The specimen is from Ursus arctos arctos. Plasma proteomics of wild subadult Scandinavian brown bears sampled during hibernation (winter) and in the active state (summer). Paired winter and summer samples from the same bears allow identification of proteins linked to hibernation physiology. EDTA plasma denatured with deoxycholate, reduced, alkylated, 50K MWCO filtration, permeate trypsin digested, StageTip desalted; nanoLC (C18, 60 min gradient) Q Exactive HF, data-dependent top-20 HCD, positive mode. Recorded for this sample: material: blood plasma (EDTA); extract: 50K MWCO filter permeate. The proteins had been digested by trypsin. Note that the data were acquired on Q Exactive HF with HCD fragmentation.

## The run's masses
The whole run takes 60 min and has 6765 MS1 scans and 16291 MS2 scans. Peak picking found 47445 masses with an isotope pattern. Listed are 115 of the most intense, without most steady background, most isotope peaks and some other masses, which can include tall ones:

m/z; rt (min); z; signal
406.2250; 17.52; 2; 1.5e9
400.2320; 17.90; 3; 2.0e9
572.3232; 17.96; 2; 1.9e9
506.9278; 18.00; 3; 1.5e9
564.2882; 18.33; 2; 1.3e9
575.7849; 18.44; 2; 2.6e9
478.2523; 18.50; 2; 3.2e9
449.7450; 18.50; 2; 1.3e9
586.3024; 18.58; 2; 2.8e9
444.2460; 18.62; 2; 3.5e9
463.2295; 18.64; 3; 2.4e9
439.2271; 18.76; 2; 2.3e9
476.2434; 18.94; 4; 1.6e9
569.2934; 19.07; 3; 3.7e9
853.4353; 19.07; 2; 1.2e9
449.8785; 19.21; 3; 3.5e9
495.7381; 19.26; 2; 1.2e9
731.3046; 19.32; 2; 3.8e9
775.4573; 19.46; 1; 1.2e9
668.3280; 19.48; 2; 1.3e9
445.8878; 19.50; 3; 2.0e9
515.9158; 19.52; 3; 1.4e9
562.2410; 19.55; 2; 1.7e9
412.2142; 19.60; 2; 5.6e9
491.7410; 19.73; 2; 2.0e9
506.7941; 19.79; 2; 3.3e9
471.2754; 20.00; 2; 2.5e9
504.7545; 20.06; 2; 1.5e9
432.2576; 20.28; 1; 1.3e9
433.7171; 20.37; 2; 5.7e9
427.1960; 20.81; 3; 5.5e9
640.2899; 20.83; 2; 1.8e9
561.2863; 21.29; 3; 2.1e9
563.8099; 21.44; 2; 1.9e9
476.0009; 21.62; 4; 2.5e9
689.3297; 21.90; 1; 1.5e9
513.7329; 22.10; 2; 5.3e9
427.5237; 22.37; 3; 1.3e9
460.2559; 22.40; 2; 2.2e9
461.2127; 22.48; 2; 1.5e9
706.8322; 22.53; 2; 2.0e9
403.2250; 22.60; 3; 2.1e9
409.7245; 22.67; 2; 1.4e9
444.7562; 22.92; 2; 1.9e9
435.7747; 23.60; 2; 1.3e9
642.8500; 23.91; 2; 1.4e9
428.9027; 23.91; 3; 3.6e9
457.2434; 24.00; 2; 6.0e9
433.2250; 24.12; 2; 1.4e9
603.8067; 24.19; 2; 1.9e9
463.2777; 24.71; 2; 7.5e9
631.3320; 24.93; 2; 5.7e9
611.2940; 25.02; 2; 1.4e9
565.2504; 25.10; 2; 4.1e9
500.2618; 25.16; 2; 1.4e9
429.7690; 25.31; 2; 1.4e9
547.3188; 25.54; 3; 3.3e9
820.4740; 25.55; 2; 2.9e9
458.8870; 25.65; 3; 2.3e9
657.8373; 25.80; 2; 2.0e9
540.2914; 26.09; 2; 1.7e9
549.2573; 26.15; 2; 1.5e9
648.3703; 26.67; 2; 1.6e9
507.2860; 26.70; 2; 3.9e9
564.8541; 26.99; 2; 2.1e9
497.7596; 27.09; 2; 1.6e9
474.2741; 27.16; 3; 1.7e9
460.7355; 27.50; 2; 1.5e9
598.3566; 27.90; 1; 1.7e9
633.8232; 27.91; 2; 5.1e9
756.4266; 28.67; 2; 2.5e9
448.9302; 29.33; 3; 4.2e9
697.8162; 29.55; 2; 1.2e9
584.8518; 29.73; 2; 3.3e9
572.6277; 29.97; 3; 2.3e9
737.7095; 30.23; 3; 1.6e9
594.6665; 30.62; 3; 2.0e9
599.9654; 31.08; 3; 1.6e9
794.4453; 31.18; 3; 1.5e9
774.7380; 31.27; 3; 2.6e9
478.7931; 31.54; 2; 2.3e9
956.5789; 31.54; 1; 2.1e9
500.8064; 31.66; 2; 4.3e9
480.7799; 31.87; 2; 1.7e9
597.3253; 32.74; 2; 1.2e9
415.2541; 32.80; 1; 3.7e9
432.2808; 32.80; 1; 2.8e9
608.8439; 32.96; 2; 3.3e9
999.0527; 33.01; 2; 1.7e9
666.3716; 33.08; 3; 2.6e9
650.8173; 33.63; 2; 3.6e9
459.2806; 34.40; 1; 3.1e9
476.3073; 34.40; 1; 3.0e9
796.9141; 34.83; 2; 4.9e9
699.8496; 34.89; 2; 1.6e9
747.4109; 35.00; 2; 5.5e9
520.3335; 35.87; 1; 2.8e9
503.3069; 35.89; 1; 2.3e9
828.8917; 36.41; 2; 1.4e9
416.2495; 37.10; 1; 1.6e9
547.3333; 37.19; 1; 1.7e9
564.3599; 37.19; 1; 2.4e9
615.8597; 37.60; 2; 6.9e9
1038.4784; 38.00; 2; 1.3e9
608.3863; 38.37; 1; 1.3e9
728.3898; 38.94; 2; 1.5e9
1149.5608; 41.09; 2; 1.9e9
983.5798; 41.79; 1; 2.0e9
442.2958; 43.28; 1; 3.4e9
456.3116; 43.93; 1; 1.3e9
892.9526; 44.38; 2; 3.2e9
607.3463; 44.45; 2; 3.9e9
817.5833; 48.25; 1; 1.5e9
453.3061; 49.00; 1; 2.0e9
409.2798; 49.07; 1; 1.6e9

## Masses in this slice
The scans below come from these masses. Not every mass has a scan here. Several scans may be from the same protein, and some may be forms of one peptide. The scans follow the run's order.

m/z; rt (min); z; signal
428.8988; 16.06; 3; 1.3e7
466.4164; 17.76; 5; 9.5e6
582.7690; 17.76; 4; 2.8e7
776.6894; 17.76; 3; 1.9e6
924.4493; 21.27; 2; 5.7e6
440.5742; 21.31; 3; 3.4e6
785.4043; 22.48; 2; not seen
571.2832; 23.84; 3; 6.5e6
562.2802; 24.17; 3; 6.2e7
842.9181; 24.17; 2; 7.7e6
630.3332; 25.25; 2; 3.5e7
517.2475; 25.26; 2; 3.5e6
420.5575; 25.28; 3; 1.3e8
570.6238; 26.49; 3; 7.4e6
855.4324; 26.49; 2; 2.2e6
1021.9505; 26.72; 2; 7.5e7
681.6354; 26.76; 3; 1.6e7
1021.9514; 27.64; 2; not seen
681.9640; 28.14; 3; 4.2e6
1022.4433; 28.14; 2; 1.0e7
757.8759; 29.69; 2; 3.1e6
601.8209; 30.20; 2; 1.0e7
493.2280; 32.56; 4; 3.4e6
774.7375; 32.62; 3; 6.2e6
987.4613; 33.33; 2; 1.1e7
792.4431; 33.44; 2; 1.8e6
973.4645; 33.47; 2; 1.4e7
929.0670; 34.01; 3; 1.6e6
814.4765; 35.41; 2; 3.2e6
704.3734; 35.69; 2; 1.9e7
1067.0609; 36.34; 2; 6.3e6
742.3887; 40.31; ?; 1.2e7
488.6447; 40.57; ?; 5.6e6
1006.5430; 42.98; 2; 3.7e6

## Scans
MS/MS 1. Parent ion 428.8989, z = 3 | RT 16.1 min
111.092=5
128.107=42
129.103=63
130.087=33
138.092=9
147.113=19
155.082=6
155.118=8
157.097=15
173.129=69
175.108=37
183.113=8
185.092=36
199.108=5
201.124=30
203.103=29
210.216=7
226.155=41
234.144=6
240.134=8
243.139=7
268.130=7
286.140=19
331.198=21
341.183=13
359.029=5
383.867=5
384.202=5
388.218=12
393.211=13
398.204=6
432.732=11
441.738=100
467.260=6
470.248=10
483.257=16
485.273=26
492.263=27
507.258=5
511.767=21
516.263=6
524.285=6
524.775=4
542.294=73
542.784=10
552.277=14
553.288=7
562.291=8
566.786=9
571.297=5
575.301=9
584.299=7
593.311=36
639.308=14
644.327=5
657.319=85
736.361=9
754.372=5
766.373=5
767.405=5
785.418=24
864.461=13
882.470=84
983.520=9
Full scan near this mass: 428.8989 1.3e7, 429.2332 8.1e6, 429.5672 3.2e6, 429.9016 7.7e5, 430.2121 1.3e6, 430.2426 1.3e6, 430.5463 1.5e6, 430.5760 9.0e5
Candidates:
- VTTTPKN[Deamidated]GPGPSK, confident, 99%
From: Fibronectin (FN1, A0A452SIQ8, Ursus americanus)
Matched peaks:
m/z 147.113: y1
m/z 234.144: y2
m/z 331.198: y3
m/z 388.218: y4
m/z 485.273: y5
m/z 243.139: y5^2
m/z 542.294: y6
m/z 657.319: y7
m/z 785.418: y8
m/z 393.211: y8^2
m/z 882.470: y9
m/z 441.738: y9^2
m/z 983.520: y10
m/z 492.263: y10^2
m/z 542.784: y11^2
m/z 593.311: y12^2
m/z 201.124: b2
m/z 129.103: y1-H2O
m/z 130.087: y1-NH3
m/z 157.097: y3-H2O^2
m/z 467.260: y5-H2O
m/z 524.285: y6-H2O
m/z 639.308: y7-H2O
m/z 767.405: y8-H2O
m/z 384.202: y8-H2O^2
m/z 864.461: y9-H2O
m/z 432.732: y9-H2O^2
m/z 483.257: y10-H2O^2
m/z 584.299: y12-H2O^2
m/z 183.113: b2-H2O
m/z 173.129: a2
m/z 155.082: GP internal
m/z 175.108: TT-CO internal
m/z 185.092: PS internal
m/z 199.108: TP internal
m/z 203.103: TT internal
m/z 226.155: PK internal
m/z 341.183: PKN[Deamidated] internal
m/z 398.204: PKN[Deamidated]G internal
m/z 552.277: PKN[Deamidated]GPG internal

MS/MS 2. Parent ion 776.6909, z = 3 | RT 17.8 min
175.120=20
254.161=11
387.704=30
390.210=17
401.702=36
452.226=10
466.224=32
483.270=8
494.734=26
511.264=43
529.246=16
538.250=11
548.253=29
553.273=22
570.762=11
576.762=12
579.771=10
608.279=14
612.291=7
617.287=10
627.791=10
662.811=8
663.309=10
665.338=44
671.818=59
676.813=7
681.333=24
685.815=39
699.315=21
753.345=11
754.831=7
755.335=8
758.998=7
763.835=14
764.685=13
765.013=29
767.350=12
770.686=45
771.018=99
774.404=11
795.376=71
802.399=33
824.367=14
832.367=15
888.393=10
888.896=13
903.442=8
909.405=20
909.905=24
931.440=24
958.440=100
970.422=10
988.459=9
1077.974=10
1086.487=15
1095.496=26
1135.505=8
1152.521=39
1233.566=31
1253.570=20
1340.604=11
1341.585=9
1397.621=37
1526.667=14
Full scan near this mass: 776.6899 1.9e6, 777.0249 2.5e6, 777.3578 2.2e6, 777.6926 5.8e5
Candidates:
- RPGAEPGHEGSTGHYNQYSQR, confident, 99%
From: Fibronectin (FN1, A0A452SIQ8, Ursus americanus)
Matched peaks:
m/z 175.120: y1
m/z 390.210: y3
m/z 553.273: y4
m/z 681.333: y5
m/z 795.376: y6
m/z 958.440: y7
m/z 1095.496: y8
m/z 548.253: y8^2
m/z 1152.521: y9
m/z 576.762: y9^2
m/z 1253.570: y10
m/z 1340.604: y11
m/z 1397.621: y12
m/z 699.315: y12^2
m/z 1526.667: y13
m/z 763.835: y13^2
m/z 832.367: y14^2
m/z 909.405: y16^2
m/z 1086.487: y20^2
m/z 254.161: b2
m/z 511.264: b5
m/z 665.338: b7
m/z 802.399: b8
m/z 401.702: b8^2
m/z 931.440: b9
m/z 466.224: b9^2
m/z 988.459: b10
m/z 494.734: b10^2
m/z 538.250: b11^2
m/z 1233.566: b13
m/z 617.287: b13^2
m/z 685.815: b14^2
m/z 767.350: b15^2
m/z 824.367: b16^2
m/z 888.393: b17^2
m/z 754.831: y13-H2O^2
m/z 1077.974: y20-NH3^2
m/z 529.246: b11-H2O^2
m/z 579.771: b12-H2O^2
m/z 608.279: b13-H2O^2
m/z 676.813: b14-H2O^2
m/z 483.270: a5
m/z 774.404: a8
m/z 903.442: a9
m/z 770.686: precursor-H2O^3
m/z 771.018: precursor-NH3^3
m/z 755.335: y13-H2O^2 iso1
m/z 888.896: b17^2 iso1
m/z 909.905: y16^2 iso1

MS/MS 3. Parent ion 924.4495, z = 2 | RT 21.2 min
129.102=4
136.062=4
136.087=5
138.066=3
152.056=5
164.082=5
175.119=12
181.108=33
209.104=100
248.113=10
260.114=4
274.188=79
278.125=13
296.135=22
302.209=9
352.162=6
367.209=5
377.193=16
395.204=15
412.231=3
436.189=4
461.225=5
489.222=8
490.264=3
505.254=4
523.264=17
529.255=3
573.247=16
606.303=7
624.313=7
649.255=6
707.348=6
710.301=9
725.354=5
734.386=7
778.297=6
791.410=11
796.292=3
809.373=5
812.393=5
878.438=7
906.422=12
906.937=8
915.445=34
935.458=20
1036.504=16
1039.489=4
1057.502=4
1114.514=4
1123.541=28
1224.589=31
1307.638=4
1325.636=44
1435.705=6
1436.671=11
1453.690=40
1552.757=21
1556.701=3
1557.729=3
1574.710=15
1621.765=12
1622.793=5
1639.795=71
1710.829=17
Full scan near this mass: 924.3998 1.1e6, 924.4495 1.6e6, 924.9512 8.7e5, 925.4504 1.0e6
Candidates:
- HASVQTTSTGSGPFTDVR, confident, 99%
From: Fibronectin (FN1, A0A452SIQ8, Ursus americanus)
Matched peaks:
m/z 175.119: y1
m/z 274.188: y2
m/z 490.264: y4
m/z 734.386: y6
m/z 791.410: y7
m/z 878.438: y8
m/z 935.458: y9
m/z 1036.504: y10
m/z 1123.541: y11
m/z 1224.589: y12
m/z 1325.636: y13
m/z 1453.690: y14
m/z 1552.757: y15
m/z 1639.795: y16
m/z 1710.829: y17
m/z 209.104: b2
m/z 296.135: b3
m/z 395.204: b4
m/z 523.264: b5
m/z 624.313: b6
m/z 725.354: b7
m/z 812.393: b8
m/z 1057.502: b11
m/z 529.255: b11^2
m/z 1114.514: b12
m/z 1574.710: b16
m/z 1307.638: y13-H2O
m/z 1436.671: y14-NH3
m/z 1621.765: y16-H2O
m/z 278.125: b3-H2O
m/z 377.193: b4-H2O
m/z 505.254: b5-H2O
m/z 606.303: b6-H2O
m/z 707.348: b7-H2O
m/z 1039.489: b11-H2O
m/z 1556.701: b16-H2O
m/z 181.108: a2
m/z 367.209: a4
m/z 915.445: precursor-H2O^2

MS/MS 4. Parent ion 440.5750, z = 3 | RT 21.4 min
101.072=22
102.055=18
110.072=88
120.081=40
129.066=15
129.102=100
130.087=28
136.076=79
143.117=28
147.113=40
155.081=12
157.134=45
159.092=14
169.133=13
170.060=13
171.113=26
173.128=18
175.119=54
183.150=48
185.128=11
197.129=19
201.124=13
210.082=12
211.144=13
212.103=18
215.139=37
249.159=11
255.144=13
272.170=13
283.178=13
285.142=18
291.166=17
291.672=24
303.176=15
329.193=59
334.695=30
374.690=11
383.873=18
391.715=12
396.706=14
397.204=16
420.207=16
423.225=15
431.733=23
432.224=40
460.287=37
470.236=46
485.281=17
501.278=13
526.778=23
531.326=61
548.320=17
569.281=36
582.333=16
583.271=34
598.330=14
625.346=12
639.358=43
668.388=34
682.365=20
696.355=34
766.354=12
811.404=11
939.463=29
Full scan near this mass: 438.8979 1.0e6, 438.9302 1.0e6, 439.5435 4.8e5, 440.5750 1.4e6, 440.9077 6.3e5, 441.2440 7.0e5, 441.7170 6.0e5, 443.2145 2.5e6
Candidates:
- VAPLGAELHEGAR, likely, 75%
Matched peaks:
m/z 175.119: y1
m/z 303.176: y3
m/z 432.224: y4
m/z 569.281: y5
m/z 285.142: y5^2
m/z 682.365: y6
m/z 811.404: y7
m/z 939.463: y9
m/z 470.236: y9^2
m/z 526.778: y10^2
m/z 383.873: y11^3
m/z 171.113: b2
m/z 397.204: y7-H2O^2
m/z 143.117: a2
m/z 102.055: imm(E)
m/z 110.072: imm(H)

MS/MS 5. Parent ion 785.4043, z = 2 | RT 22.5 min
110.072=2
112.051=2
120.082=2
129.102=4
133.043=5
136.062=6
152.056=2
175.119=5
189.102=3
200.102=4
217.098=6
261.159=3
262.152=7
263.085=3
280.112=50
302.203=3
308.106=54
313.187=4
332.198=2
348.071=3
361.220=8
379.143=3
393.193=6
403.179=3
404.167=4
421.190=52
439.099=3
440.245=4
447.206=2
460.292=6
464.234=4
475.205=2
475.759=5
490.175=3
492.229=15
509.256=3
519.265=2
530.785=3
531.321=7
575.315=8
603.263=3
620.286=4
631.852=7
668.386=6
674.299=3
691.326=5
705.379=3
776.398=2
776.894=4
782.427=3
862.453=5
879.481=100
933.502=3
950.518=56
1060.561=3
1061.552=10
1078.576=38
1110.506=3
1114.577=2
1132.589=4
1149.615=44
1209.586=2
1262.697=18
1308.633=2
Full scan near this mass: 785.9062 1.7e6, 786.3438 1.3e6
Candidates:
- C[Carbamidomethyl]FLAQAPNHAVVSR, confident, 99%
From: Serotransferrin (TF, A0A452RUE7, Ursus americanus)
Matched peaks:
m/z 175.119: y1
m/z 262.152: y2
m/z 361.220: y3
m/z 460.292: y4
m/z 531.321: y5
m/z 668.386: y6
m/z 782.427: y7
m/z 879.481: y8
m/z 440.245: y8^2
m/z 950.518: y9
m/z 475.759: y9^2
m/z 1078.576: y10
m/z 1149.615: y11
m/z 575.315: y11^2
m/z 1262.697: y12
m/z 631.852: y12^2
m/z 308.106: b2
m/z 421.190: b3
m/z 492.229: b4
m/z 620.286: b5
m/z 691.326: b6
m/z 1110.506: b10
m/z 1209.586: b11
m/z 862.453: y8-NH3
m/z 1060.561: y10-H2O
m/z 1061.552: y10-NH3
m/z 530.785: y10-H2O^2
m/z 1132.589: y11-NH3
m/z 403.179: b3-H2O
m/z 603.263: b5-NH3
m/z 674.299: b6-NH3
m/z 133.043: a1
m/z 280.112: a2
m/z 393.193: a3
m/z 464.234: a4
m/z 776.398: precursor-H2O^2
m/z 776.894: precursor-NH3^2
m/z 200.102: AQ internal
m/z 261.159: FL internal
m/z 313.187: LAQ internal
m/z 332.198: FLA internal
m/z 519.265: PNHAV internal
m/z 110.072: imm(H)
m/z 120.082: imm(F)

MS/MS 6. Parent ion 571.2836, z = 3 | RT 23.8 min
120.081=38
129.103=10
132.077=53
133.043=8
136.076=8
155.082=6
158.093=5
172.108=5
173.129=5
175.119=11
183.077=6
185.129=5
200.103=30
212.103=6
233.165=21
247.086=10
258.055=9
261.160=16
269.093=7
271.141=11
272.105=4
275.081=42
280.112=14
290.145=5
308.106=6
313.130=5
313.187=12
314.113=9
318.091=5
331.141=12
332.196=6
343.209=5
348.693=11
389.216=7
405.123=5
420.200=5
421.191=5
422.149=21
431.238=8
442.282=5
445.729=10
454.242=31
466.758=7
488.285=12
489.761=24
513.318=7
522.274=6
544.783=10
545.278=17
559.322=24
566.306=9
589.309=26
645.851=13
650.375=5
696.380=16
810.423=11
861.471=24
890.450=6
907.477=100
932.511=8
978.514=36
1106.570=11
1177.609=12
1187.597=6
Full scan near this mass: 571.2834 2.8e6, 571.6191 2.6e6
Candidates:
- NC[Carbamidomethyl]FLAQAPNHAVVS[Formyl]R, probable, 90%
From: Serotransferrin (TF, A0A452RUE7, Ursus americanus)
Matched peaks:
m/z 175.119: y1
m/z 290.145: y2
m/z 389.216: y3
m/z 488.285: y4
m/z 559.322: y5
m/z 696.380: y6
m/z 348.693: y6^2
m/z 810.423: y7
m/z 907.477: y8
m/z 454.242: y8^2
m/z 978.514: y9
m/z 489.761: y9^2
m/z 1106.570: y10
m/z 1177.609: y11
m/z 589.309: y11^2
m/z 645.851: y12^2
m/z 275.081: b2
m/z 422.149: b3
m/z 158.093: y1-NH3
m/z 890.450: y8-NH3
m/z 445.729: y8-NH3^2
m/z 544.783: y10-H2O^2
m/z 545.278: y10-NH3^2
m/z 258.055: b2-NH3
m/z 405.123: b3-NH3
m/z 247.086: a2
m/z 172.108: AQ-CO internal
m/z 185.129: LA internal
m/z 200.103: AQ internal
m/z 212.103: PN internal
m/z 233.165: FL-CO internal
m/z 261.160: FL internal
m/z 271.141: AQA internal
m/z 280.112: C[Carbamidomethyl]F-CO internal
m/z 308.106: C[Carbamidomethyl]F internal
m/z 313.187: LAQ internal
m/z 332.196: FLA internal
m/z 420.200: APNH internal
m/z 421.191: C[Carbamidomethyl]FL internal
m/z 120.081: imm(F)
m/z 133.043: imm(C(cam))

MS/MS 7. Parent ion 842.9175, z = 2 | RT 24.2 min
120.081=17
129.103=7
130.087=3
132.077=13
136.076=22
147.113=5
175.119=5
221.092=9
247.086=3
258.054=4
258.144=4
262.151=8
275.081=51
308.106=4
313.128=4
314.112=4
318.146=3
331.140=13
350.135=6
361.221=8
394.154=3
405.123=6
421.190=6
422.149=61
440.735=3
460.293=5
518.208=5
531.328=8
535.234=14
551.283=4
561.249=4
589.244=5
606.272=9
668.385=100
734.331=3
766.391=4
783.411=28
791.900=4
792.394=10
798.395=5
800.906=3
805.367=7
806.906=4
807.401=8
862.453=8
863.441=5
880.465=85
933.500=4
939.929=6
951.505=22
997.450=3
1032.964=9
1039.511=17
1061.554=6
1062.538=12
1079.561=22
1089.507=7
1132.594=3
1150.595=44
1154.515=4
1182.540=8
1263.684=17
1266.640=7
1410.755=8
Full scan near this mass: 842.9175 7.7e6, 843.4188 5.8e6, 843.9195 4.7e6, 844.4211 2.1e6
Relative to scan 6, this peptide measures about 27.01 Da lighter. Recurring here: scan 6's b2, b3 and y1. Shifted by that mass, divided by the ion's charge: scan 6's y7 to 783.411, y8 to 880.465, y8^2 to 440.735, y9 to 951.505, y10 to 1079.561.
Candidates:
- NC[Carbamidomethyl]FLAQAPN[Deamidated]HAVVSR, confident, 99%
From: Serotransferrin (TF, A0A452RUE7, Ursus americanus)
Matched peaks:
m/z 175.119: y1
m/z 262.151: y2
m/z 361.221: y3
m/z 460.293: y4
m/z 531.328: y5
m/z 668.385: y6
m/z 783.411: y7
m/z 880.465: y8
m/z 440.735: y8^2
m/z 951.505: y9
m/z 1079.561: y10
m/z 1150.595: y11
m/z 1263.684: y12
m/z 1410.755: y13
m/z 275.081: b2
m/z 422.149: b3
m/z 535.234: b4
m/z 606.272: b5
m/z 734.331: b6
m/z 805.367: b7
m/z 1154.515: b10
m/z 766.391: y7-NH3
m/z 862.453: y8-H2O
m/z 863.441: y8-NH3
m/z 933.500: y9-H2O
m/z 1061.554: y10-H2O
m/z 1062.538: y10-NH3
m/z 1132.594: y11-H2O
m/z 258.054: b2-NH3
m/z 405.123: b3-NH3
m/z 518.208: b4-NH3
m/z 589.244: b5-NH3
m/z 247.086: a2
m/z 394.154: a3
m/z 308.106: C[Carbamidomethyl]F internal
m/z 421.190: C[Carbamidomethyl]FL internal
m/z 120.081: imm(F)

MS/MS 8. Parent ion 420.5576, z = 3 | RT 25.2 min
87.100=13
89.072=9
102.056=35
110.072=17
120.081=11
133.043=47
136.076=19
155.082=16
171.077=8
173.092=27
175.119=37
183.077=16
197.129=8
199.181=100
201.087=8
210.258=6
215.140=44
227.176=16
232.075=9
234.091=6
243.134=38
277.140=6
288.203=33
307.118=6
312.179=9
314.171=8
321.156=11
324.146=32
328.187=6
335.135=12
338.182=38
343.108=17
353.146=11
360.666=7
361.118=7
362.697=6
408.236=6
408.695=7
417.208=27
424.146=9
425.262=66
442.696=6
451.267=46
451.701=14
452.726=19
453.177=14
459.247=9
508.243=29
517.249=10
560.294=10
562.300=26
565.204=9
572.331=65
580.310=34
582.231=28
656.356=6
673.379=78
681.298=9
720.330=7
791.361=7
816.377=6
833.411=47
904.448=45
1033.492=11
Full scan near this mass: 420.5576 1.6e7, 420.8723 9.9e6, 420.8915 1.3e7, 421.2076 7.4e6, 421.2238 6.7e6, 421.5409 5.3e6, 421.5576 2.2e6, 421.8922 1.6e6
Candidates:
- LLEAC[Carbamidomethyl]TFHRL, confident, 99%
From: Serotransferrin (TF, A0A452RUE7, Ursus americanus)
Matched peaks:
m/z 288.203: y2
m/z 425.262: y3
m/z 572.331: y4
m/z 673.379: y5
m/z 833.411: y6
m/z 417.208: y6^2
m/z 904.448: y7
m/z 452.726: y7^2
m/z 1033.492: y8
m/z 517.249: y8^2
m/z 227.176: b2
m/z 408.236: y3-NH3
m/z 656.356: y5-NH3
m/z 328.187: y5-H2O^2
m/z 816.377: y6-NH3
m/z 408.695: y6-NH3^2
m/z 508.243: y8-H2O^2
m/z 199.181: a2
m/z 173.092: EA-CO internal
m/z 183.077: EA-H2O internal
m/z 201.087: EA internal
m/z 215.140: LE-CO internal
m/z 232.075: AC[Carbamidomethyl] internal
m/z 243.134: LE internal
m/z 314.171: LEA internal
m/z 343.108: EAC[Carbamidomethyl]-H2O internal
m/z 361.118: EAC[Carbamidomethyl] internal
m/z 102.056: imm(E)
m/z 110.072: imm(H)
m/z 120.081: imm(F)
m/z 133.043: imm(C(cam))
Apparently also in the isolation window: WHEEVEIYR (3+, m/z 420.87): y1 175.119, b2 324.146, y2 338.182, y3 451.267, y4 580.310, b4 582.231, b5 681.298

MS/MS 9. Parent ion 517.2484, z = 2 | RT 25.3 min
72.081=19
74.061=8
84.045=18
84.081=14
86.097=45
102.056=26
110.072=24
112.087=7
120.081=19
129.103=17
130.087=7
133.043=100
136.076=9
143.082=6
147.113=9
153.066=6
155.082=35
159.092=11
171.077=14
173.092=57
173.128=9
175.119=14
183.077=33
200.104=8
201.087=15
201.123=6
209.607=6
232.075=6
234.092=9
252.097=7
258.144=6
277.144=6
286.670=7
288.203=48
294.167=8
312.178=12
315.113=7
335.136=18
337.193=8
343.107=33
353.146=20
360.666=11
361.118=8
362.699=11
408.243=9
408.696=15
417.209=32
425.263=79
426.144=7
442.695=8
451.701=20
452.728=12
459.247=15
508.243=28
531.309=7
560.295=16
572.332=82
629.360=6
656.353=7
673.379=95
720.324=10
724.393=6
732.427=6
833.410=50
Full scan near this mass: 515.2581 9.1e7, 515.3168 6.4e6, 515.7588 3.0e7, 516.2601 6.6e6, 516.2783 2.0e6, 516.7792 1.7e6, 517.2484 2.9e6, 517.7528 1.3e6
Relative to scan 8, this peptide measures about 226.17 Da lighter. The two peak together, so the shorter may have broken off the longer in the ion source. Shared peaks include that scan's y2, y3, y4, y5, y6, y6^2 and y7^2.
Candidates:
- EAC[Carbamidomethyl]TFHRL, confident, 99%
From: Serotransferrin (TF, A0A452RUE7, Ursus americanus)
Matched peaks:
m/z 288.203: y2
m/z 425.263: y3
m/z 572.332: y4
m/z 286.670: y4^2
m/z 673.379: y5
m/z 337.193: y5^2
m/z 833.410: y6
m/z 417.209: y6^2
m/z 452.728: y7^2
m/z 201.087: b2
m/z 361.118: b3
m/z 451.701: b7^2
m/z 656.353: y5-NH3
m/z 408.696: y6-NH3^2
m/z 183.077: b2-H2O
m/z 343.107: b3-H2O
m/z 442.695: b7-H2O^2
m/z 102.056: a1
m/z 173.092: a2
m/z 508.243: precursor-H2O^2
m/z 232.075: AC[Carbamidomethyl] internal
m/z 294.167: HR internal
m/z 74.061: imm(T)
m/z 84.045: imm(E-H2O)
m/z 86.097: imm(L/I)
m/z 110.072: imm(H)
m/z 112.087: imm(R-NH3)
m/z 120.081: imm(F)
m/z 133.043: imm(C(cam))

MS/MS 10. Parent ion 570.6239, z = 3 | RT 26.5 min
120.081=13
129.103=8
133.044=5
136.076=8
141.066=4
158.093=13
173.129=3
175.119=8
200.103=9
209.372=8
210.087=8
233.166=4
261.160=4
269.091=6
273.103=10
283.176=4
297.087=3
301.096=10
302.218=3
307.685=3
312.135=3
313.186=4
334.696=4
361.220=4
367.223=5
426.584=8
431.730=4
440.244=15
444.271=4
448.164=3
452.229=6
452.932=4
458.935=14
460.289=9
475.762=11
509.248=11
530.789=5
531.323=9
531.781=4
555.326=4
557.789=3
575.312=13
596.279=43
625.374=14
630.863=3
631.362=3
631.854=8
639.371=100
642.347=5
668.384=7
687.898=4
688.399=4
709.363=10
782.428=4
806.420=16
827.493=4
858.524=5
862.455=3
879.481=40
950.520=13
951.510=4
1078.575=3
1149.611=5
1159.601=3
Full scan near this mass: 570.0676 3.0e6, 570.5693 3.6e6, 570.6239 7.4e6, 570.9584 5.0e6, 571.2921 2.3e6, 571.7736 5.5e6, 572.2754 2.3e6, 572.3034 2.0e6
Compared with scan 7, this peptide measures about 25.03 Da heavier. The peaks in common include that scan's y1, y3, y4, y5 and y6.
Candidates:
- [Delta:H(2)C(2)]-NC[Carbamidomethyl]FLAQAPNHAVVSR, probable, 90%
From: Serotransferrin (TF, A0A452RUE7, Ursus americanus)
Matched peaks:
m/z 175.119: y1
m/z 361.220: y3
m/z 460.289: y4
m/z 531.323: y5
m/z 668.384: y6
m/z 334.696: y6^2
m/z 782.428: y7
m/z 879.481: y8
m/z 440.244: y8^2
m/z 950.520: y9
m/z 475.762: y9^2
m/z 1078.575: y10
m/z 1149.611: y11
m/z 575.312: y11^2
m/z 631.854: y12^2
m/z 141.066: b1
m/z 301.096: b2
m/z 448.164: b3
m/z 158.093: y1-NH3
m/z 862.455: y8-NH3
m/z 431.730: y8-NH3^2
m/z 530.789: y10-H2O^2
m/z 273.103: a2
m/z 313.186: LAQ internal
m/z 120.081: imm(F)
m/z 133.044: imm(C(cam))

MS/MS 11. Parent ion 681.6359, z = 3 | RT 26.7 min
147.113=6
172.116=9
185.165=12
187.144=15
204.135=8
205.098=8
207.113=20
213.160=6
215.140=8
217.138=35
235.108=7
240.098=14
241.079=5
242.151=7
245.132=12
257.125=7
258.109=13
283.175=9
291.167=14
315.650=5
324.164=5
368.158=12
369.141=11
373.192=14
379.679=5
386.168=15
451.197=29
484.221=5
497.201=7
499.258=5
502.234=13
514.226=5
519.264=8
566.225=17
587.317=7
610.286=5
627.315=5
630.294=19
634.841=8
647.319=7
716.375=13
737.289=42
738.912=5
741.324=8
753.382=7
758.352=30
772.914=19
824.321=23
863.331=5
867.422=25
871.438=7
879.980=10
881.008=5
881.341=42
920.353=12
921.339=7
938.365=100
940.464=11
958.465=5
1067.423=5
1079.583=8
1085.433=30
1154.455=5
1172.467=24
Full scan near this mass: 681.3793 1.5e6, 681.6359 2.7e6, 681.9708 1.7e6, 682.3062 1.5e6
Candidates:
- MLQEQQLSFGGSGNDC[Carbamidomethyl]SGK, confident, 99%
From: Serotransferrin (TF, A0A452RUE7, Ursus americanus)
Matched peaks:
m/z 147.113: y1
m/z 204.135: y2
m/z 291.167: y3
m/z 451.197: y4
m/z 566.225: y5
m/z 737.289: y7
m/z 824.321: y8
m/z 881.341: y9
m/z 938.365: y10
m/z 1085.433: y11
m/z 1172.467: y12
m/z 245.132: b2
m/z 373.192: b3
m/z 502.234: b4
m/z 630.294: b5
m/z 758.352: b6
m/z 871.438: b7
m/z 958.465: b8
m/z 863.331: y9-H2O
m/z 920.353: y10-H2O
m/z 921.339: y10-NH3
m/z 1067.423: y11-H2O
m/z 1154.455: y12-H2O
m/z 484.221: b4-H2O
m/z 741.324: b6-NH3
m/z 940.464: b8-H2O
m/z 217.138: a2
m/z 205.098: FG internal
m/z 207.113: SF-CO internal
m/z 235.108: SF internal
m/z 240.098: QE-H2O internal
m/z 242.151: LQ internal
m/z 257.125: QQ internal
m/z 258.109: QE internal
m/z 368.158: QEQ-H2O internal
m/z 386.168: QEQ internal
m/z 514.226: QEQQ internal

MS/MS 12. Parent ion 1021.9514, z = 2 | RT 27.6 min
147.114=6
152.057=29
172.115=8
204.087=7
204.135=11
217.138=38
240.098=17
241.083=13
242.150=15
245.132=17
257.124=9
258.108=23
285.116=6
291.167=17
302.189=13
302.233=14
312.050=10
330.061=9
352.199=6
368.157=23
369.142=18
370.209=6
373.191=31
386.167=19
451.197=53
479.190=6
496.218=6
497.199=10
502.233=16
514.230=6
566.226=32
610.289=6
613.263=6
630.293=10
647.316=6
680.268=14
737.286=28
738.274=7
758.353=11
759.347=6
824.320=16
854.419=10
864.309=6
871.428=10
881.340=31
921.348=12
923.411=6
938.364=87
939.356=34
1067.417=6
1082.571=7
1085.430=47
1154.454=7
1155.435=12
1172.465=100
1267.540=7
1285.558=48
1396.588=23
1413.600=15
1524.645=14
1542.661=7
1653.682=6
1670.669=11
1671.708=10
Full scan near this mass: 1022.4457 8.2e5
The same neutral mass as scan 11, at another charge. Recurring here: scan 11's y4, y5, y7, y8, y9, y10, y11 and y12.
Candidates:
- MLQEQQLSFGGSGNDC[Carbamidomethyl]SGK, confident, 99%
From: Serotransferrin (TF, A0A452RUE7, Ursus americanus)
Matched peaks:
m/z 147.114: y1
m/z 204.135: y2
m/z 291.167: y3
m/z 451.197: y4
m/z 566.226: y5
m/z 680.268: y6
m/z 737.286: y7
m/z 824.320: y8
m/z 881.340: y9
m/z 938.364: y10
m/z 1085.430: y11
m/z 1172.465: y12
m/z 1285.558: y13
m/z 1413.600: y14
m/z 245.132: b2
m/z 373.191: b3
m/z 502.233: b4
m/z 630.293: b5
m/z 758.353: b6
m/z 871.428: b7
m/z 864.309: y9-NH3
m/z 921.348: y10-NH3
m/z 1067.417: y11-H2O
m/z 1154.454: y12-H2O
m/z 1155.435: y12-NH3
m/z 1267.540: y13-H2O
m/z 1396.588: y14-NH3
m/z 1524.645: y15-NH3
m/z 1653.682: y16-NH3
m/z 613.263: b5-NH3
m/z 854.419: b7-NH3
m/z 217.138: a2
m/z 240.098: QE-H2O internal
m/z 242.150: LQ internal
m/z 257.124: QQ internal
m/z 258.108: QE internal
m/z 368.157: QEQ-H2O internal
m/z 370.209: QQL internal
m/z 386.167: QEQ internal
m/z 514.230: QEQQ internal

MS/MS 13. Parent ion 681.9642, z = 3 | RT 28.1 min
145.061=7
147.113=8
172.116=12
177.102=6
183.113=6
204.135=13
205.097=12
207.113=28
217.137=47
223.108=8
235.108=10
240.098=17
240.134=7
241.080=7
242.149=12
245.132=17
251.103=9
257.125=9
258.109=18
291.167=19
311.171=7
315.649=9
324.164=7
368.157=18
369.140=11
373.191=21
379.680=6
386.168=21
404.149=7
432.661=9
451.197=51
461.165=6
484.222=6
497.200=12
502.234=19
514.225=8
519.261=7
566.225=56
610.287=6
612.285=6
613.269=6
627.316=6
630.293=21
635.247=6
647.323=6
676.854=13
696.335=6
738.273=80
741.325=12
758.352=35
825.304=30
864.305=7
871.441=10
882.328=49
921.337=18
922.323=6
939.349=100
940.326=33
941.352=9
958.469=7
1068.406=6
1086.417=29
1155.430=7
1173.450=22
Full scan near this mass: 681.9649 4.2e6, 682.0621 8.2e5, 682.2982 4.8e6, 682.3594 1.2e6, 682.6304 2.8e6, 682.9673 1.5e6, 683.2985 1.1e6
Compared with scan 12, this peptide measures about 0.98 Da heavier. The peaks in common include scan 12's b5, b6, b7, y1, y2, y3, y4 and y5. Moved by the same mass: that scan's y7 to 738.273, y8 to 825.304, y9 to 882.328, y10 to 939.349, y11 to 1086.417.
Candidates:
- MLQEQQLSFGGSGN[Deamidated]DC[Carbamidomethyl]SGK, confident, 98%
From: Serotransferrin (TF, A0A452RUE7, Ursus americanus)
Matched peaks:
m/z 147.113: y1
m/z 204.135: y2
m/z 291.167: y3
m/z 451.197: y4
m/z 566.225: y5
m/z 738.273: y7
m/z 825.304: y8
m/z 882.328: y9
m/z 939.349: y10
m/z 1086.417: y11
m/z 1173.450: y12
m/z 245.132: b2
m/z 373.191: b3
m/z 502.234: b4
m/z 630.293: b5
m/z 758.352: b6
m/z 871.441: b7
m/z 958.469: b8
m/z 404.149: y8-H2O^2
m/z 432.661: y9-H2O^2
m/z 921.337: y10-H2O
m/z 922.323: y10-NH3
m/z 1068.406: y11-H2O
m/z 1155.430: y12-H2O
m/z 484.222: b4-H2O
m/z 612.285: b5-H2O
m/z 613.269: b5-NH3
m/z 741.325: b6-NH3
m/z 217.137: a2
m/z 145.061: GS internal
m/z 177.102: FG-CO internal
m/z 205.097: FG internal
m/z 207.113: SF-CO internal
m/z 235.108: SF internal
m/z 240.098: QE-H2O internal
m/z 242.149: LQ internal
m/z 257.125: QQ internal
m/z 258.109: QE internal
m/z 368.157: QEQ-H2O internal
m/z 386.168: QEQ internal
m/z 514.225: QEQQ internal

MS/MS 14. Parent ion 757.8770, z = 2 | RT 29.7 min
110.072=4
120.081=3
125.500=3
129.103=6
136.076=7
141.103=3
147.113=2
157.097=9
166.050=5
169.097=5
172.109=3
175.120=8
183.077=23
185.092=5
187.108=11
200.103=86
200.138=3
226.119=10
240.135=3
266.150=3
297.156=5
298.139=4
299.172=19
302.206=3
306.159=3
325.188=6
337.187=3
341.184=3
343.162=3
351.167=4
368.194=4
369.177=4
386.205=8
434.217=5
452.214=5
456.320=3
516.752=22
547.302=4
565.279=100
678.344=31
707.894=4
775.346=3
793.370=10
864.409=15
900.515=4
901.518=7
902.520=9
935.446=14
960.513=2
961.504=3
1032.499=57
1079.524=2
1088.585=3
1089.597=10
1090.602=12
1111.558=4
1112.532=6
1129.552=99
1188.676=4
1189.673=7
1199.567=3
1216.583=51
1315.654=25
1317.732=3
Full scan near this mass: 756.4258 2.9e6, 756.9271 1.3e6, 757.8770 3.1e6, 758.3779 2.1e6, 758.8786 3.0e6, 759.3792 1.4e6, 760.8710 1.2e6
Candidates:
- AQVSPPAADMLQMR, confident, 99%
From: Peptidase inhibitor 16 (PI16, A0A8M1H0I0, Ursus maritimus)
Matched peaks:
m/z 175.120: y1
m/z 306.159: y2
m/z 434.217: y3
m/z 547.302: y4
m/z 678.344: y5
m/z 793.370: y6
m/z 864.409: y7
m/z 935.446: y8
m/z 1032.499: y9
m/z 516.752: y9^2
m/z 1129.552: y10
m/z 565.279: y10^2
m/z 1216.583: y11
m/z 1315.654: y12
m/z 200.103: b2
m/z 299.172: b3
m/z 386.205: b4
m/z 1112.532: y10-NH3
m/z 1199.567: y11-NH3
m/z 183.077: b2-NH3
m/z 368.194: b4-H2O
m/z 369.177: b4-NH3
m/z 172.109: a2
m/z 141.103: PA-CO internal
m/z 157.097: SP-CO internal
m/z 169.097: PA internal
m/z 185.092: SP internal
m/z 187.108: VS internal
m/z 240.135: PAA internal
m/z 266.150: PPA internal
m/z 337.187: PPAA internal
m/z 452.214: PPAAD internal

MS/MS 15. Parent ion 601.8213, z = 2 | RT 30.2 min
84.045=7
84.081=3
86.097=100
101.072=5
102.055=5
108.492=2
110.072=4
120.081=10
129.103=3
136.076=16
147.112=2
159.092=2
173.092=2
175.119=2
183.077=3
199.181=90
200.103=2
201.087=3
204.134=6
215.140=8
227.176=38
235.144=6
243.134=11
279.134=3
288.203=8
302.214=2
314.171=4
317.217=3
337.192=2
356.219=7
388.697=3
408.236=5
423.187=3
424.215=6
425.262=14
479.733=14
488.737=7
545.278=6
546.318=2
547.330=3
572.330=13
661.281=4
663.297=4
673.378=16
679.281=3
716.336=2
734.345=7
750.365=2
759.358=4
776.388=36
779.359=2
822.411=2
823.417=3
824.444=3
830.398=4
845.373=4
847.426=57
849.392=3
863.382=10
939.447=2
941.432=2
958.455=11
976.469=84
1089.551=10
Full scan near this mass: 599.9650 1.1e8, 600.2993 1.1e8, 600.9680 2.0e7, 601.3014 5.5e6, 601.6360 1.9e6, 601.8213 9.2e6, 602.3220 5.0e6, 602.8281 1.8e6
Relative to scan 8, this peptide measures about 57.02 Da lighter. Shared peaks include that scan's b2, y2, y3, y4 and y5. Shifted by that mass, divided by the ion's charge: scan 8's y6 to 776.388, y6^2 to 388.697, y7 to 847.426, y7^2 to 424.215, y8 to 976.469.
Candidates:
- LLEACTFHRL, confident, 99%
From: Serotransferrin (TF, A0A452RUE7, Ursus americanus)
Matched peaks:
m/z 288.203: y2
m/z 425.262: y3
m/z 572.330: y4
m/z 673.378: y5
m/z 337.192: y5^2
m/z 776.388: y6
m/z 388.697: y6^2
m/z 847.426: y7
m/z 424.215: y7^2
m/z 976.469: y8
m/z 488.737: y8^2
m/z 1089.551: y9
m/z 545.278: y9^2
m/z 227.176: b2
m/z 356.219: b3
m/z 408.236: y3-NH3
m/z 759.358: y6-NH3
m/z 830.398: y7-NH3
m/z 958.455: y8-H2O
m/z 479.733: y8-H2O^2
m/z 199.181: a2
m/z 173.092: EA-CO internal
m/z 183.077: EA-H2O internal
m/z 201.087: EA internal
m/z 215.140: LE-CO internal
m/z 243.134: LE internal
m/z 314.171: LEA internal
m/z 84.045: imm(E-H2O)
m/z 86.097: imm(L/I)
m/z 102.055: imm(E)
m/z 110.072: imm(H)
m/z 120.081: imm(F)

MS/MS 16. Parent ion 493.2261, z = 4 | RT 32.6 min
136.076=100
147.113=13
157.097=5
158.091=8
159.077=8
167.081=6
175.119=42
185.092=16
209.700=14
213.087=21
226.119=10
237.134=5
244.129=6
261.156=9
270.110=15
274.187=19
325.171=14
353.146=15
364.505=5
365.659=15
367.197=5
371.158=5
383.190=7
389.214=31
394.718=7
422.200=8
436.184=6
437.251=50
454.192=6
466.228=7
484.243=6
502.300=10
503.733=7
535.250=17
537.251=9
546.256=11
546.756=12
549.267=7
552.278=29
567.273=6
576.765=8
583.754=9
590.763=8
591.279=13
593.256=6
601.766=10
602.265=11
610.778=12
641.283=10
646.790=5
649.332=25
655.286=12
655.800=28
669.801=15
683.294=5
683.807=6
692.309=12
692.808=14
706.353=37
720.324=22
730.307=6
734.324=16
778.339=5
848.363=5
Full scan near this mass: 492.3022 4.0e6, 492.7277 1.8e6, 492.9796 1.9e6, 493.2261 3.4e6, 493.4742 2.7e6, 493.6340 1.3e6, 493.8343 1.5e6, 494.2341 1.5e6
Candidates: none found

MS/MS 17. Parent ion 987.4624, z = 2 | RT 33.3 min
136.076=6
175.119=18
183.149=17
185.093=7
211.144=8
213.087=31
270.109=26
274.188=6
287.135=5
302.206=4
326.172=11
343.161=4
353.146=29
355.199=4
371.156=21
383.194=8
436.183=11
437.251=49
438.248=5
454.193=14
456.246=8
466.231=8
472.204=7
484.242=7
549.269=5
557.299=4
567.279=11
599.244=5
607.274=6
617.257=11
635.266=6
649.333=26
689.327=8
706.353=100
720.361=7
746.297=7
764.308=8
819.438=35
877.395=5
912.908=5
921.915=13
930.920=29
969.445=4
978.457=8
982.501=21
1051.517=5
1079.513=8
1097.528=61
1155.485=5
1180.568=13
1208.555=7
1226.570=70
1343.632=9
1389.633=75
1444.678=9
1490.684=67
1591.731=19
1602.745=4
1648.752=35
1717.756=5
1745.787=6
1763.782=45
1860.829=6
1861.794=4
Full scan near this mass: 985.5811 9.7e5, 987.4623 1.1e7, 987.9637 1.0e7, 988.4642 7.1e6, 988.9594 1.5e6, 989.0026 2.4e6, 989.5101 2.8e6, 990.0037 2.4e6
Candidates:
- LPDGTTYES[Formyl]YLGPDYVR, probable, 90%
From: Serotransferrin (TF, A0A452RUE7, Ursus americanus)
Matched peaks:
m/z 175.119: y1
m/z 274.188: y2
m/z 437.251: y3
m/z 649.333: y5
m/z 706.353: y6
m/z 819.438: y7
m/z 982.501: y8
m/z 1097.528: y9
m/z 549.269: y9^2
m/z 1226.570: y10
m/z 1389.633: y11
m/z 1490.684: y12
m/z 1591.731: y13
m/z 1648.752: y14
m/z 1763.782: y15
m/z 1860.829: y16
m/z 930.920: y16^2
m/z 211.144: b2
m/z 326.172: b3
m/z 383.194: b4
m/z 484.242: b5
m/z 877.395: b8
m/z 1155.485: b10
m/z 689.327: y6-NH3
m/z 1079.513: y9-H2O
m/z 1208.555: y10-H2O
m/z 921.915: y16-H2O^2
m/z 466.231: b5-H2O
m/z 567.279: b6-H2O
m/z 183.149: a2
m/z 355.199: a4
m/z 456.246: a5
m/z 978.457: precursor-H2O^2
m/z 185.093: PD-CO internal
m/z 213.087: PD internal
m/z 270.109: PDG internal
m/z 371.156: PDGT internal
m/z 472.204: PDGTT internal
m/z 635.266: PDGTTY internal
m/z 136.076: imm(Y)

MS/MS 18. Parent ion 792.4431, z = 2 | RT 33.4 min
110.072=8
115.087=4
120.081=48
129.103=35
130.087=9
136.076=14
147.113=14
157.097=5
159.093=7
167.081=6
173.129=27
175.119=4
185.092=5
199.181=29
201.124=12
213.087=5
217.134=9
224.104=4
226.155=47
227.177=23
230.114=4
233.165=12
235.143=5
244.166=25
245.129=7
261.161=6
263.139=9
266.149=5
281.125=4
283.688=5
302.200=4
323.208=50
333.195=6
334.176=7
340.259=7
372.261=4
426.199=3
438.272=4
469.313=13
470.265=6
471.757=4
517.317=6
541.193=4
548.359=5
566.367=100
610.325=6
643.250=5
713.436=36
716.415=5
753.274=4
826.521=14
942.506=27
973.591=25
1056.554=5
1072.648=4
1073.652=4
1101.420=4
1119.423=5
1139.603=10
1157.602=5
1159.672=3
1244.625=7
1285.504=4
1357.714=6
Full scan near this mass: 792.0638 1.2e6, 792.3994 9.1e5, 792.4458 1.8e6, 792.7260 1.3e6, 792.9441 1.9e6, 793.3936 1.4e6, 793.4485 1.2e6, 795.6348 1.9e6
Candidates:
- LILSTNPEAQALWK, confident, 99%
From: Galectin-3-binding protein (LGALS3BP, A0A452QJA3, Ursus americanus)
Matched peaks:
m/z 147.113: y1
m/z 333.195: y2
m/z 517.317: y4
m/z 716.415: y6
m/z 942.506: y8
m/z 471.757: y8^2
m/z 1056.554: y9
m/z 1157.602: y10
m/z 1244.625: y11
m/z 1357.714: y12
m/z 227.177: b2
m/z 340.259: b3
m/z 129.103: y1-H2O
m/z 130.087: y1-NH3
m/z 1139.603: y10-H2O
m/z 199.181: a2
m/z 426.199: PEAQ internal
m/z 610.325: PEAQAL internal
m/z 159.093: imm(W)

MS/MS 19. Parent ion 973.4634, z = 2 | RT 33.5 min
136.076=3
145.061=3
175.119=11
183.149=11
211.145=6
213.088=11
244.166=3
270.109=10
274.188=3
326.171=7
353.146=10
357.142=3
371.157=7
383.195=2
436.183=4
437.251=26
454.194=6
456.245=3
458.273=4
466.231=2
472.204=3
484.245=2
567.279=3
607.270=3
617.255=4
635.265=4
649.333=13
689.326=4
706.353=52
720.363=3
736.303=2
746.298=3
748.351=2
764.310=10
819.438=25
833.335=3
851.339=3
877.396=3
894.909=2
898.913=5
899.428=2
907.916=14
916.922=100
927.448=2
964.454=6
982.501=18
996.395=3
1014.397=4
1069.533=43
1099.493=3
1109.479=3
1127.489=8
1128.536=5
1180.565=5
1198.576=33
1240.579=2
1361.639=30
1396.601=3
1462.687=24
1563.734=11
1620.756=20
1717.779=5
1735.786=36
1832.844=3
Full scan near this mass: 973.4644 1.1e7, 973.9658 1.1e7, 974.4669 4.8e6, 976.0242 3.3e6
Relative to scan 17, this peptide measures about 28.00 Da lighter. Recurring here: scan 17's b8, y1, y2, y3, y5, y6, y7 and y8. Moved by the same mass: scan 17's b10 to 1127.489, y9 to 1069.533, y10 to 1198.576, y11 to 1361.639, y12 to 1462.687.
Candidates:
- LPDGTTYESYLGPDYVR, confident, 99%
From: Serotransferrin (TF, A0A452RUE7, Ursus americanus)
Matched peaks:
m/z 175.119: y1
m/z 274.188: y2
m/z 437.251: y3
m/z 649.333: y5
m/z 706.353: y6
m/z 819.438: y7
m/z 982.501: y8
m/z 1069.533: y9
m/z 1198.576: y10
m/z 1361.639: y11
m/z 1462.687: y12
m/z 1563.734: y13
m/z 1620.756: y14
m/z 1735.786: y15
m/z 1832.844: y16
m/z 916.922: y16^2
m/z 211.145: b2
m/z 326.171: b3
m/z 383.195: b4
m/z 484.245: b5
m/z 748.351: b7
m/z 877.396: b8
m/z 1127.489: b10
m/z 1240.579: b11
m/z 689.326: y6-NH3
m/z 1180.565: y10-H2O
m/z 1717.779: y15-H2O
m/z 907.916: y16-H2O^2
m/z 466.231: b5-H2O
m/z 567.279: b6-H2O
m/z 1109.479: b10-H2O
m/z 183.149: a2
m/z 456.245: a5
m/z 1099.493: a10
m/z 964.454: precursor-H2O^2
m/z 213.088: PD internal
m/z 270.109: PDG internal
m/z 371.157: PDGT internal
m/z 472.204: PDGTT internal
m/z 635.265: PDGTTY internal
m/z 136.076: imm(Y)

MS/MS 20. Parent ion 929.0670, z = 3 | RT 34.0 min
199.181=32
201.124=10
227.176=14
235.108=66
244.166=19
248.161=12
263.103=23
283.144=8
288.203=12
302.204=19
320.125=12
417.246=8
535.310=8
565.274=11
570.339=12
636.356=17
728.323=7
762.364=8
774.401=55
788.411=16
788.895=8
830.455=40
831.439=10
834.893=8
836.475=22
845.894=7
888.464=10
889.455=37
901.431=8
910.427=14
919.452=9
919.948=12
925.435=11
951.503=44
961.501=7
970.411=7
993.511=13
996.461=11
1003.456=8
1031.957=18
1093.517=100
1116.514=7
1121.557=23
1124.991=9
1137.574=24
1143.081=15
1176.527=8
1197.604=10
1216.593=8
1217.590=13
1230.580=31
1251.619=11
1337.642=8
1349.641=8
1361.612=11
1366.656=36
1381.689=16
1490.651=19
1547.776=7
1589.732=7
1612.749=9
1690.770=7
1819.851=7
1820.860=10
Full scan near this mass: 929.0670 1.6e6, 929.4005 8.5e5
Candidates:
- DFGDTGEGWETVEMHPAYTEDELR selected as M+1, confident, 99%
From: Nucleobindin-1 (NUCB1, A0A452R4G5, Ursus americanus)
Matched peaks:
m/z 288.203: y2
m/z 417.246: y3
m/z 762.364: y6
m/z 925.435: y7
m/z 996.461: y8
m/z 1093.517: y9
m/z 1230.580: y10
m/z 1361.612: y11
m/z 1490.651: y12
m/z 1589.732: y13
m/z 1690.770: y14
m/z 845.894: y14^2
m/z 1819.851: y15
m/z 910.427: y15^2
m/z 1003.456: y16^2
m/z 1031.957: y17^2
m/z 1124.991: y19^2
m/z 263.103: b2
m/z 320.125: b3
m/z 235.108: a2
m/z 1820.860: y15 iso1

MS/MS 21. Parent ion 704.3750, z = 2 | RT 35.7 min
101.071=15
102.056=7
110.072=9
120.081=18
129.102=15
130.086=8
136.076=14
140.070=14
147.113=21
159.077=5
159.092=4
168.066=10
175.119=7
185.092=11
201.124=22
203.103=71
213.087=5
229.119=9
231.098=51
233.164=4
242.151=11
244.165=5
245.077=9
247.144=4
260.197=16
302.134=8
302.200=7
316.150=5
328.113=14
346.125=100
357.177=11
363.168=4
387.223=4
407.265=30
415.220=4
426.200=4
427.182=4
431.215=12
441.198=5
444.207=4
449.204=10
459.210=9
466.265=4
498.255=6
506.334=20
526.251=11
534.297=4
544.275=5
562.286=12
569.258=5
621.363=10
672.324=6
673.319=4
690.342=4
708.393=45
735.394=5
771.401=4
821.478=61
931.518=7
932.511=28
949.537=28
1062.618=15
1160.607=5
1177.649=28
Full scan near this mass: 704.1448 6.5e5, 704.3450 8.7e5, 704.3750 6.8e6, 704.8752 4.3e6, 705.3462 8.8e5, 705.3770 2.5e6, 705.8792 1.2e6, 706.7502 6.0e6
Candidates:
- TEDLQLSDVFLK, confident, 99%
From: Complement component C6 (C6, A0A452RW31, Ursus americanus)
Matched peaks:
m/z 147.113: y1
m/z 260.197: y2
m/z 407.265: y3
m/z 506.334: y4
m/z 621.363: y5
m/z 708.393: y6
m/z 821.478: y7
m/z 949.537: y8
m/z 1062.618: y9
m/z 1177.649: y10
m/z 231.098: b2
m/z 346.125: b3
m/z 459.210: b4
m/z 129.102: y1-H2O
m/z 130.086: y1-NH3
m/z 931.518: y8-H2O
m/z 932.511: y8-NH3
m/z 466.265: y8-H2O^2
m/z 213.087: b2-H2O
m/z 328.113: b3-H2O
m/z 441.198: b4-H2O
m/z 569.258: b5-H2O
m/z 203.103: a2
m/z 431.215: a4
m/z 201.124: LS internal
m/z 229.119: DL internal
m/z 242.151: LQ internal
m/z 245.077: ED internal
m/z 247.144: VF internal
m/z 302.134: SDV internal
m/z 316.150: LSD internal
m/z 357.177: DLQ internal
m/z 415.220: LSDV internal
m/z 444.207: QLSD internal
m/z 449.204: SDVF internal
m/z 101.071: imm(Q)
m/z 102.056: imm(E)
m/z 120.081: imm(F)

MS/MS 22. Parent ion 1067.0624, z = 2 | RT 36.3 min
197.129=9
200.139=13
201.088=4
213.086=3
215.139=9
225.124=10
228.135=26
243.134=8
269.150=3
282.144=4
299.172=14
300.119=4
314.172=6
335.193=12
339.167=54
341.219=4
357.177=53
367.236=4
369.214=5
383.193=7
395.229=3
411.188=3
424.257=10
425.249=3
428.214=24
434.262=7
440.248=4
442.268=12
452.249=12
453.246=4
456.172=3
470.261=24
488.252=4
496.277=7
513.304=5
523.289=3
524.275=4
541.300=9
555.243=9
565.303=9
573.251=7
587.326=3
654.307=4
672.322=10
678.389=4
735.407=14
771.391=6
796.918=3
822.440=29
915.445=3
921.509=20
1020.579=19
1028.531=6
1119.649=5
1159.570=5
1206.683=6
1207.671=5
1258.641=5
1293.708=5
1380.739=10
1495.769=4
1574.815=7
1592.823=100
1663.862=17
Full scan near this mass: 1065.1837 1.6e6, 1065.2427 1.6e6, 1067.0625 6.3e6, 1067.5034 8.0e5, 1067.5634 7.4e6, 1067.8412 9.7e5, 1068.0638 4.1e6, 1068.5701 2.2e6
Candidates:
- EINLAPDSSSVVVSGLMVSTK, confident, 99%
From: Fibronectin (FN1, A0A452SIQ8, Ursus americanus)
Matched peaks:
m/z 335.193: y3
m/z 434.262: y4
m/z 565.303: y5
m/z 678.389: y6
m/z 735.407: y7
m/z 822.440: y8
m/z 921.509: y9
m/z 1020.579: y10
m/z 1119.649: y11
m/z 1206.683: y12
m/z 1293.708: y13
m/z 1380.739: y14
m/z 1495.769: y15
m/z 1592.823: y16
m/z 796.918: y16^2
m/z 1663.862: y17
m/z 243.134: b2
m/z 357.177: b3
m/z 470.261: b4
m/z 541.300: b5
m/z 1574.815: y16-H2O
m/z 225.124: b2-H2O
m/z 339.167: b3-H2O
m/z 452.249: b4-H2O
m/z 523.289: b5-H2O
m/z 524.275: b5-NH3
m/z 215.139: a2
m/z 442.268: a4
m/z 513.304: a5
m/z 200.139: IN-CO internal
m/z 213.086: PD internal
m/z 228.135: IN internal
m/z 299.172: NLA internal
m/z 300.119: PDS internal
m/z 341.219: INL internal
m/z 573.251: PDSSSV internal

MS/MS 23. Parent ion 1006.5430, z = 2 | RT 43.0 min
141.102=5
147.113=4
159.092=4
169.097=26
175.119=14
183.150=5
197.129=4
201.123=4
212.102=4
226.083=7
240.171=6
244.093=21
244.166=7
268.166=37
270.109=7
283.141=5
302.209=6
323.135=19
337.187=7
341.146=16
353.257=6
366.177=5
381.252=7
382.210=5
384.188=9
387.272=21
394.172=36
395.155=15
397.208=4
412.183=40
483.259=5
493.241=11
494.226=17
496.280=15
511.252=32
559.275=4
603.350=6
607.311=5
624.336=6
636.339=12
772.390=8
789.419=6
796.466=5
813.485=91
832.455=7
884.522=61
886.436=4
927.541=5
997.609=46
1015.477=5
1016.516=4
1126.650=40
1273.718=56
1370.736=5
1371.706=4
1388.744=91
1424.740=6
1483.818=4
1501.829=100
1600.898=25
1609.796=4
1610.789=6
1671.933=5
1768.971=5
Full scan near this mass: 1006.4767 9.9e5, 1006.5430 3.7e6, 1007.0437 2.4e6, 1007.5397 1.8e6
Candidates:
- ENPAVIDFELAPITDLVR, confident, 99%
From: Complement component C6 (C6, A0A452RW31, Ursus americanus)
Matched peaks:
m/z 175.119: y1
m/z 387.272: y3
m/z 603.350: y5
m/z 813.485: y7
m/z 884.522: y8
m/z 997.609: y9
m/z 1126.650: y10
m/z 1273.718: y11
m/z 1388.744: y12
m/z 1501.829: y13
m/z 1600.898: y14
m/z 1671.933: y15
m/z 244.093: b2
m/z 341.146: b3
m/z 412.183: b4
m/z 511.252: b5
m/z 624.336: b6
m/z 886.436: b8
m/z 1015.477: b9
m/z 1370.736: y12-H2O
m/z 1371.706: y12-NH3
m/z 1483.818: y13-H2O
m/z 226.083: b2-H2O
m/z 323.135: b3-H2O
m/z 394.172: b4-H2O
m/z 395.155: b4-NH3
m/z 493.241: b5-H2O
m/z 494.226: b5-NH3
m/z 607.311: b6-NH3
m/z 384.188: a4
m/z 483.259: a5
m/z 141.102: PA-CO internal
m/z 169.097: PA internal
m/z 212.102: NP internal
m/z 268.166: PAV internal
m/z 283.141: NPA internal
m/z 381.252: PAVI internal
m/z 382.210: NPAV internal
m/z 496.280: PAVID internal

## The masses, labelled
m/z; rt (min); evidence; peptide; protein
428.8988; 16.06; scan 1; VTTTPKN[Deamidated]GPGPSK; FN1
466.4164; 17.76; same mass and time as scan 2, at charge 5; RPGAEPGHEGSTGHYNQYSQR; FN1
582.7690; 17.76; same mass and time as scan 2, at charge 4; RPGAEPGHEGSTGHYNQYSQR; FN1
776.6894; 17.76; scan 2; RPGAEPGHEGSTGHYNQYSQR; FN1
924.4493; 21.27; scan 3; HASVQTTSTGSGPFTDVR; FN1
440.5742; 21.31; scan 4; VAPLGAELHEGAR (uncertain); -
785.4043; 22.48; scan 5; C[Carbamidomethyl]FLAQAPNHAVVSR; Serotransferrin (A0A452RUE7)
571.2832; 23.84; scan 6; NC[Carbamidomethyl]FLAQAPNHAVVS[Formyl]R; Serotransferrin (A0A452RUE7)
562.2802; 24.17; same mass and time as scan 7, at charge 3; NC[Carbamidomethyl]FLAQAPN[Deamidated]HAVVSR; Serotransferrin (A0A452RUE7)
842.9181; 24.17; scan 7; NC[Carbamidomethyl]FLAQAPN[Deamidated]HAVVSR; Serotransferrin (A0A452RUE7)
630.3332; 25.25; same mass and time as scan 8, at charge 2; LLEAC[Carbamidomethyl]TFHRL; Serotransferrin (A0A452RUE7)
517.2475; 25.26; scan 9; EAC[Carbamidomethyl]TFHRL; Serotransferrin (A0A452RUE7)
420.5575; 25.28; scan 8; LLEAC[Carbamidomethyl]TFHRL; Serotransferrin (A0A452RUE7)
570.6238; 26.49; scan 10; [Delta:H(2)C(2)]-NC[Carbamidomethyl]FLAQAPNHAVVSR; Serotransferrin (A0A452RUE7)
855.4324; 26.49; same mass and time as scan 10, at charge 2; [Delta:H(2)C(2)]-NC[Carbamidomethyl]FLAQAPNHAVVSR; Serotransferrin (A0A452RUE7)
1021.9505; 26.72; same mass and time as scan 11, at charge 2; MLQEQQLSFGGSGNDC[Carbamidomethyl]SGK; Serotransferrin (A0A452RUE7)
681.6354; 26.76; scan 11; MLQEQQLSFGGSGNDC[Carbamidomethyl]SGK; Serotransferrin (A0A452RUE7)
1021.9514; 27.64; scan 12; MLQEQQLSFGGSGNDC[Carbamidomethyl]SGK; Serotransferrin (A0A452RUE7)
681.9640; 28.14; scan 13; MLQEQQLSFGGSGN[Deamidated]DC[Carbamidomethyl]SGK; Serotransferrin (A0A452RUE7)
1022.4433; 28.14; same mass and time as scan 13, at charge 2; MLQEQQLSFGGSGN[Deamidated]DC[Carbamidomethyl]SGK; Serotransferrin (A0A452RUE7)
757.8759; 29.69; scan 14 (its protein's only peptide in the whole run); AQVSPPAADMLQMR; PI16 (rests on one peptide)
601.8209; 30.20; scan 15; LLEACTFHRL; Serotransferrin (A0A452RUE7)
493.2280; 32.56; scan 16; unknown; -
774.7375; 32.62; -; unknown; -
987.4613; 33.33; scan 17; LPDGTTYES[Formyl]YLGPDYVR; Serotransferrin (A0A452RUE7)
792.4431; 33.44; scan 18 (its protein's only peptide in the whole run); LILSTNPEAQALWK; LGALS3BP (rests on one peptide)
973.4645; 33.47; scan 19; LPDGTTYESYLGPDYVR; Serotransferrin (A0A452RUE7)
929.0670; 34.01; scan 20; DFGDTGEGWETVEMHPAYTEDELR selected as M+1; NUCB1
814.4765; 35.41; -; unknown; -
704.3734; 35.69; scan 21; TEDLQLSDVFLK; Complement component C6 (A0A452RW31)
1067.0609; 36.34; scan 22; EINLAPDSSSVVVSGLMVSTK; FN1
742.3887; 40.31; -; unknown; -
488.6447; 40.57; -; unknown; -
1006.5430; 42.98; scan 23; ENPAVIDFELAPITDLVR; Complement component C6 (A0A452RW31)

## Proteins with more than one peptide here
- Scans 1, 2, 3 and 22: 4 peptides of Fibronectin (FN1, A0A452SIQ8, Ursus americanus). These scans cover residues 273-290, 1574-1586, 1767-1787 and 2335-2355 of its 2385 residues.
- Scans 5, 6, 7, 8, 9, 10, 11, 12, 13, 15, 17 and 19: 6 peptides of Serotransferrin (TF, A0A452RUE7, Ursus americanus). These scans cover residues 606-620, 630-648, 671-687 and 700-709 of its 709 residues.
- Scans 21 and 23: 2 peptides of Complement component C6 (C6, A0A452RW31, Ursus americanus). These scans cover residues 134-145 and 283-300 of its 739 residues.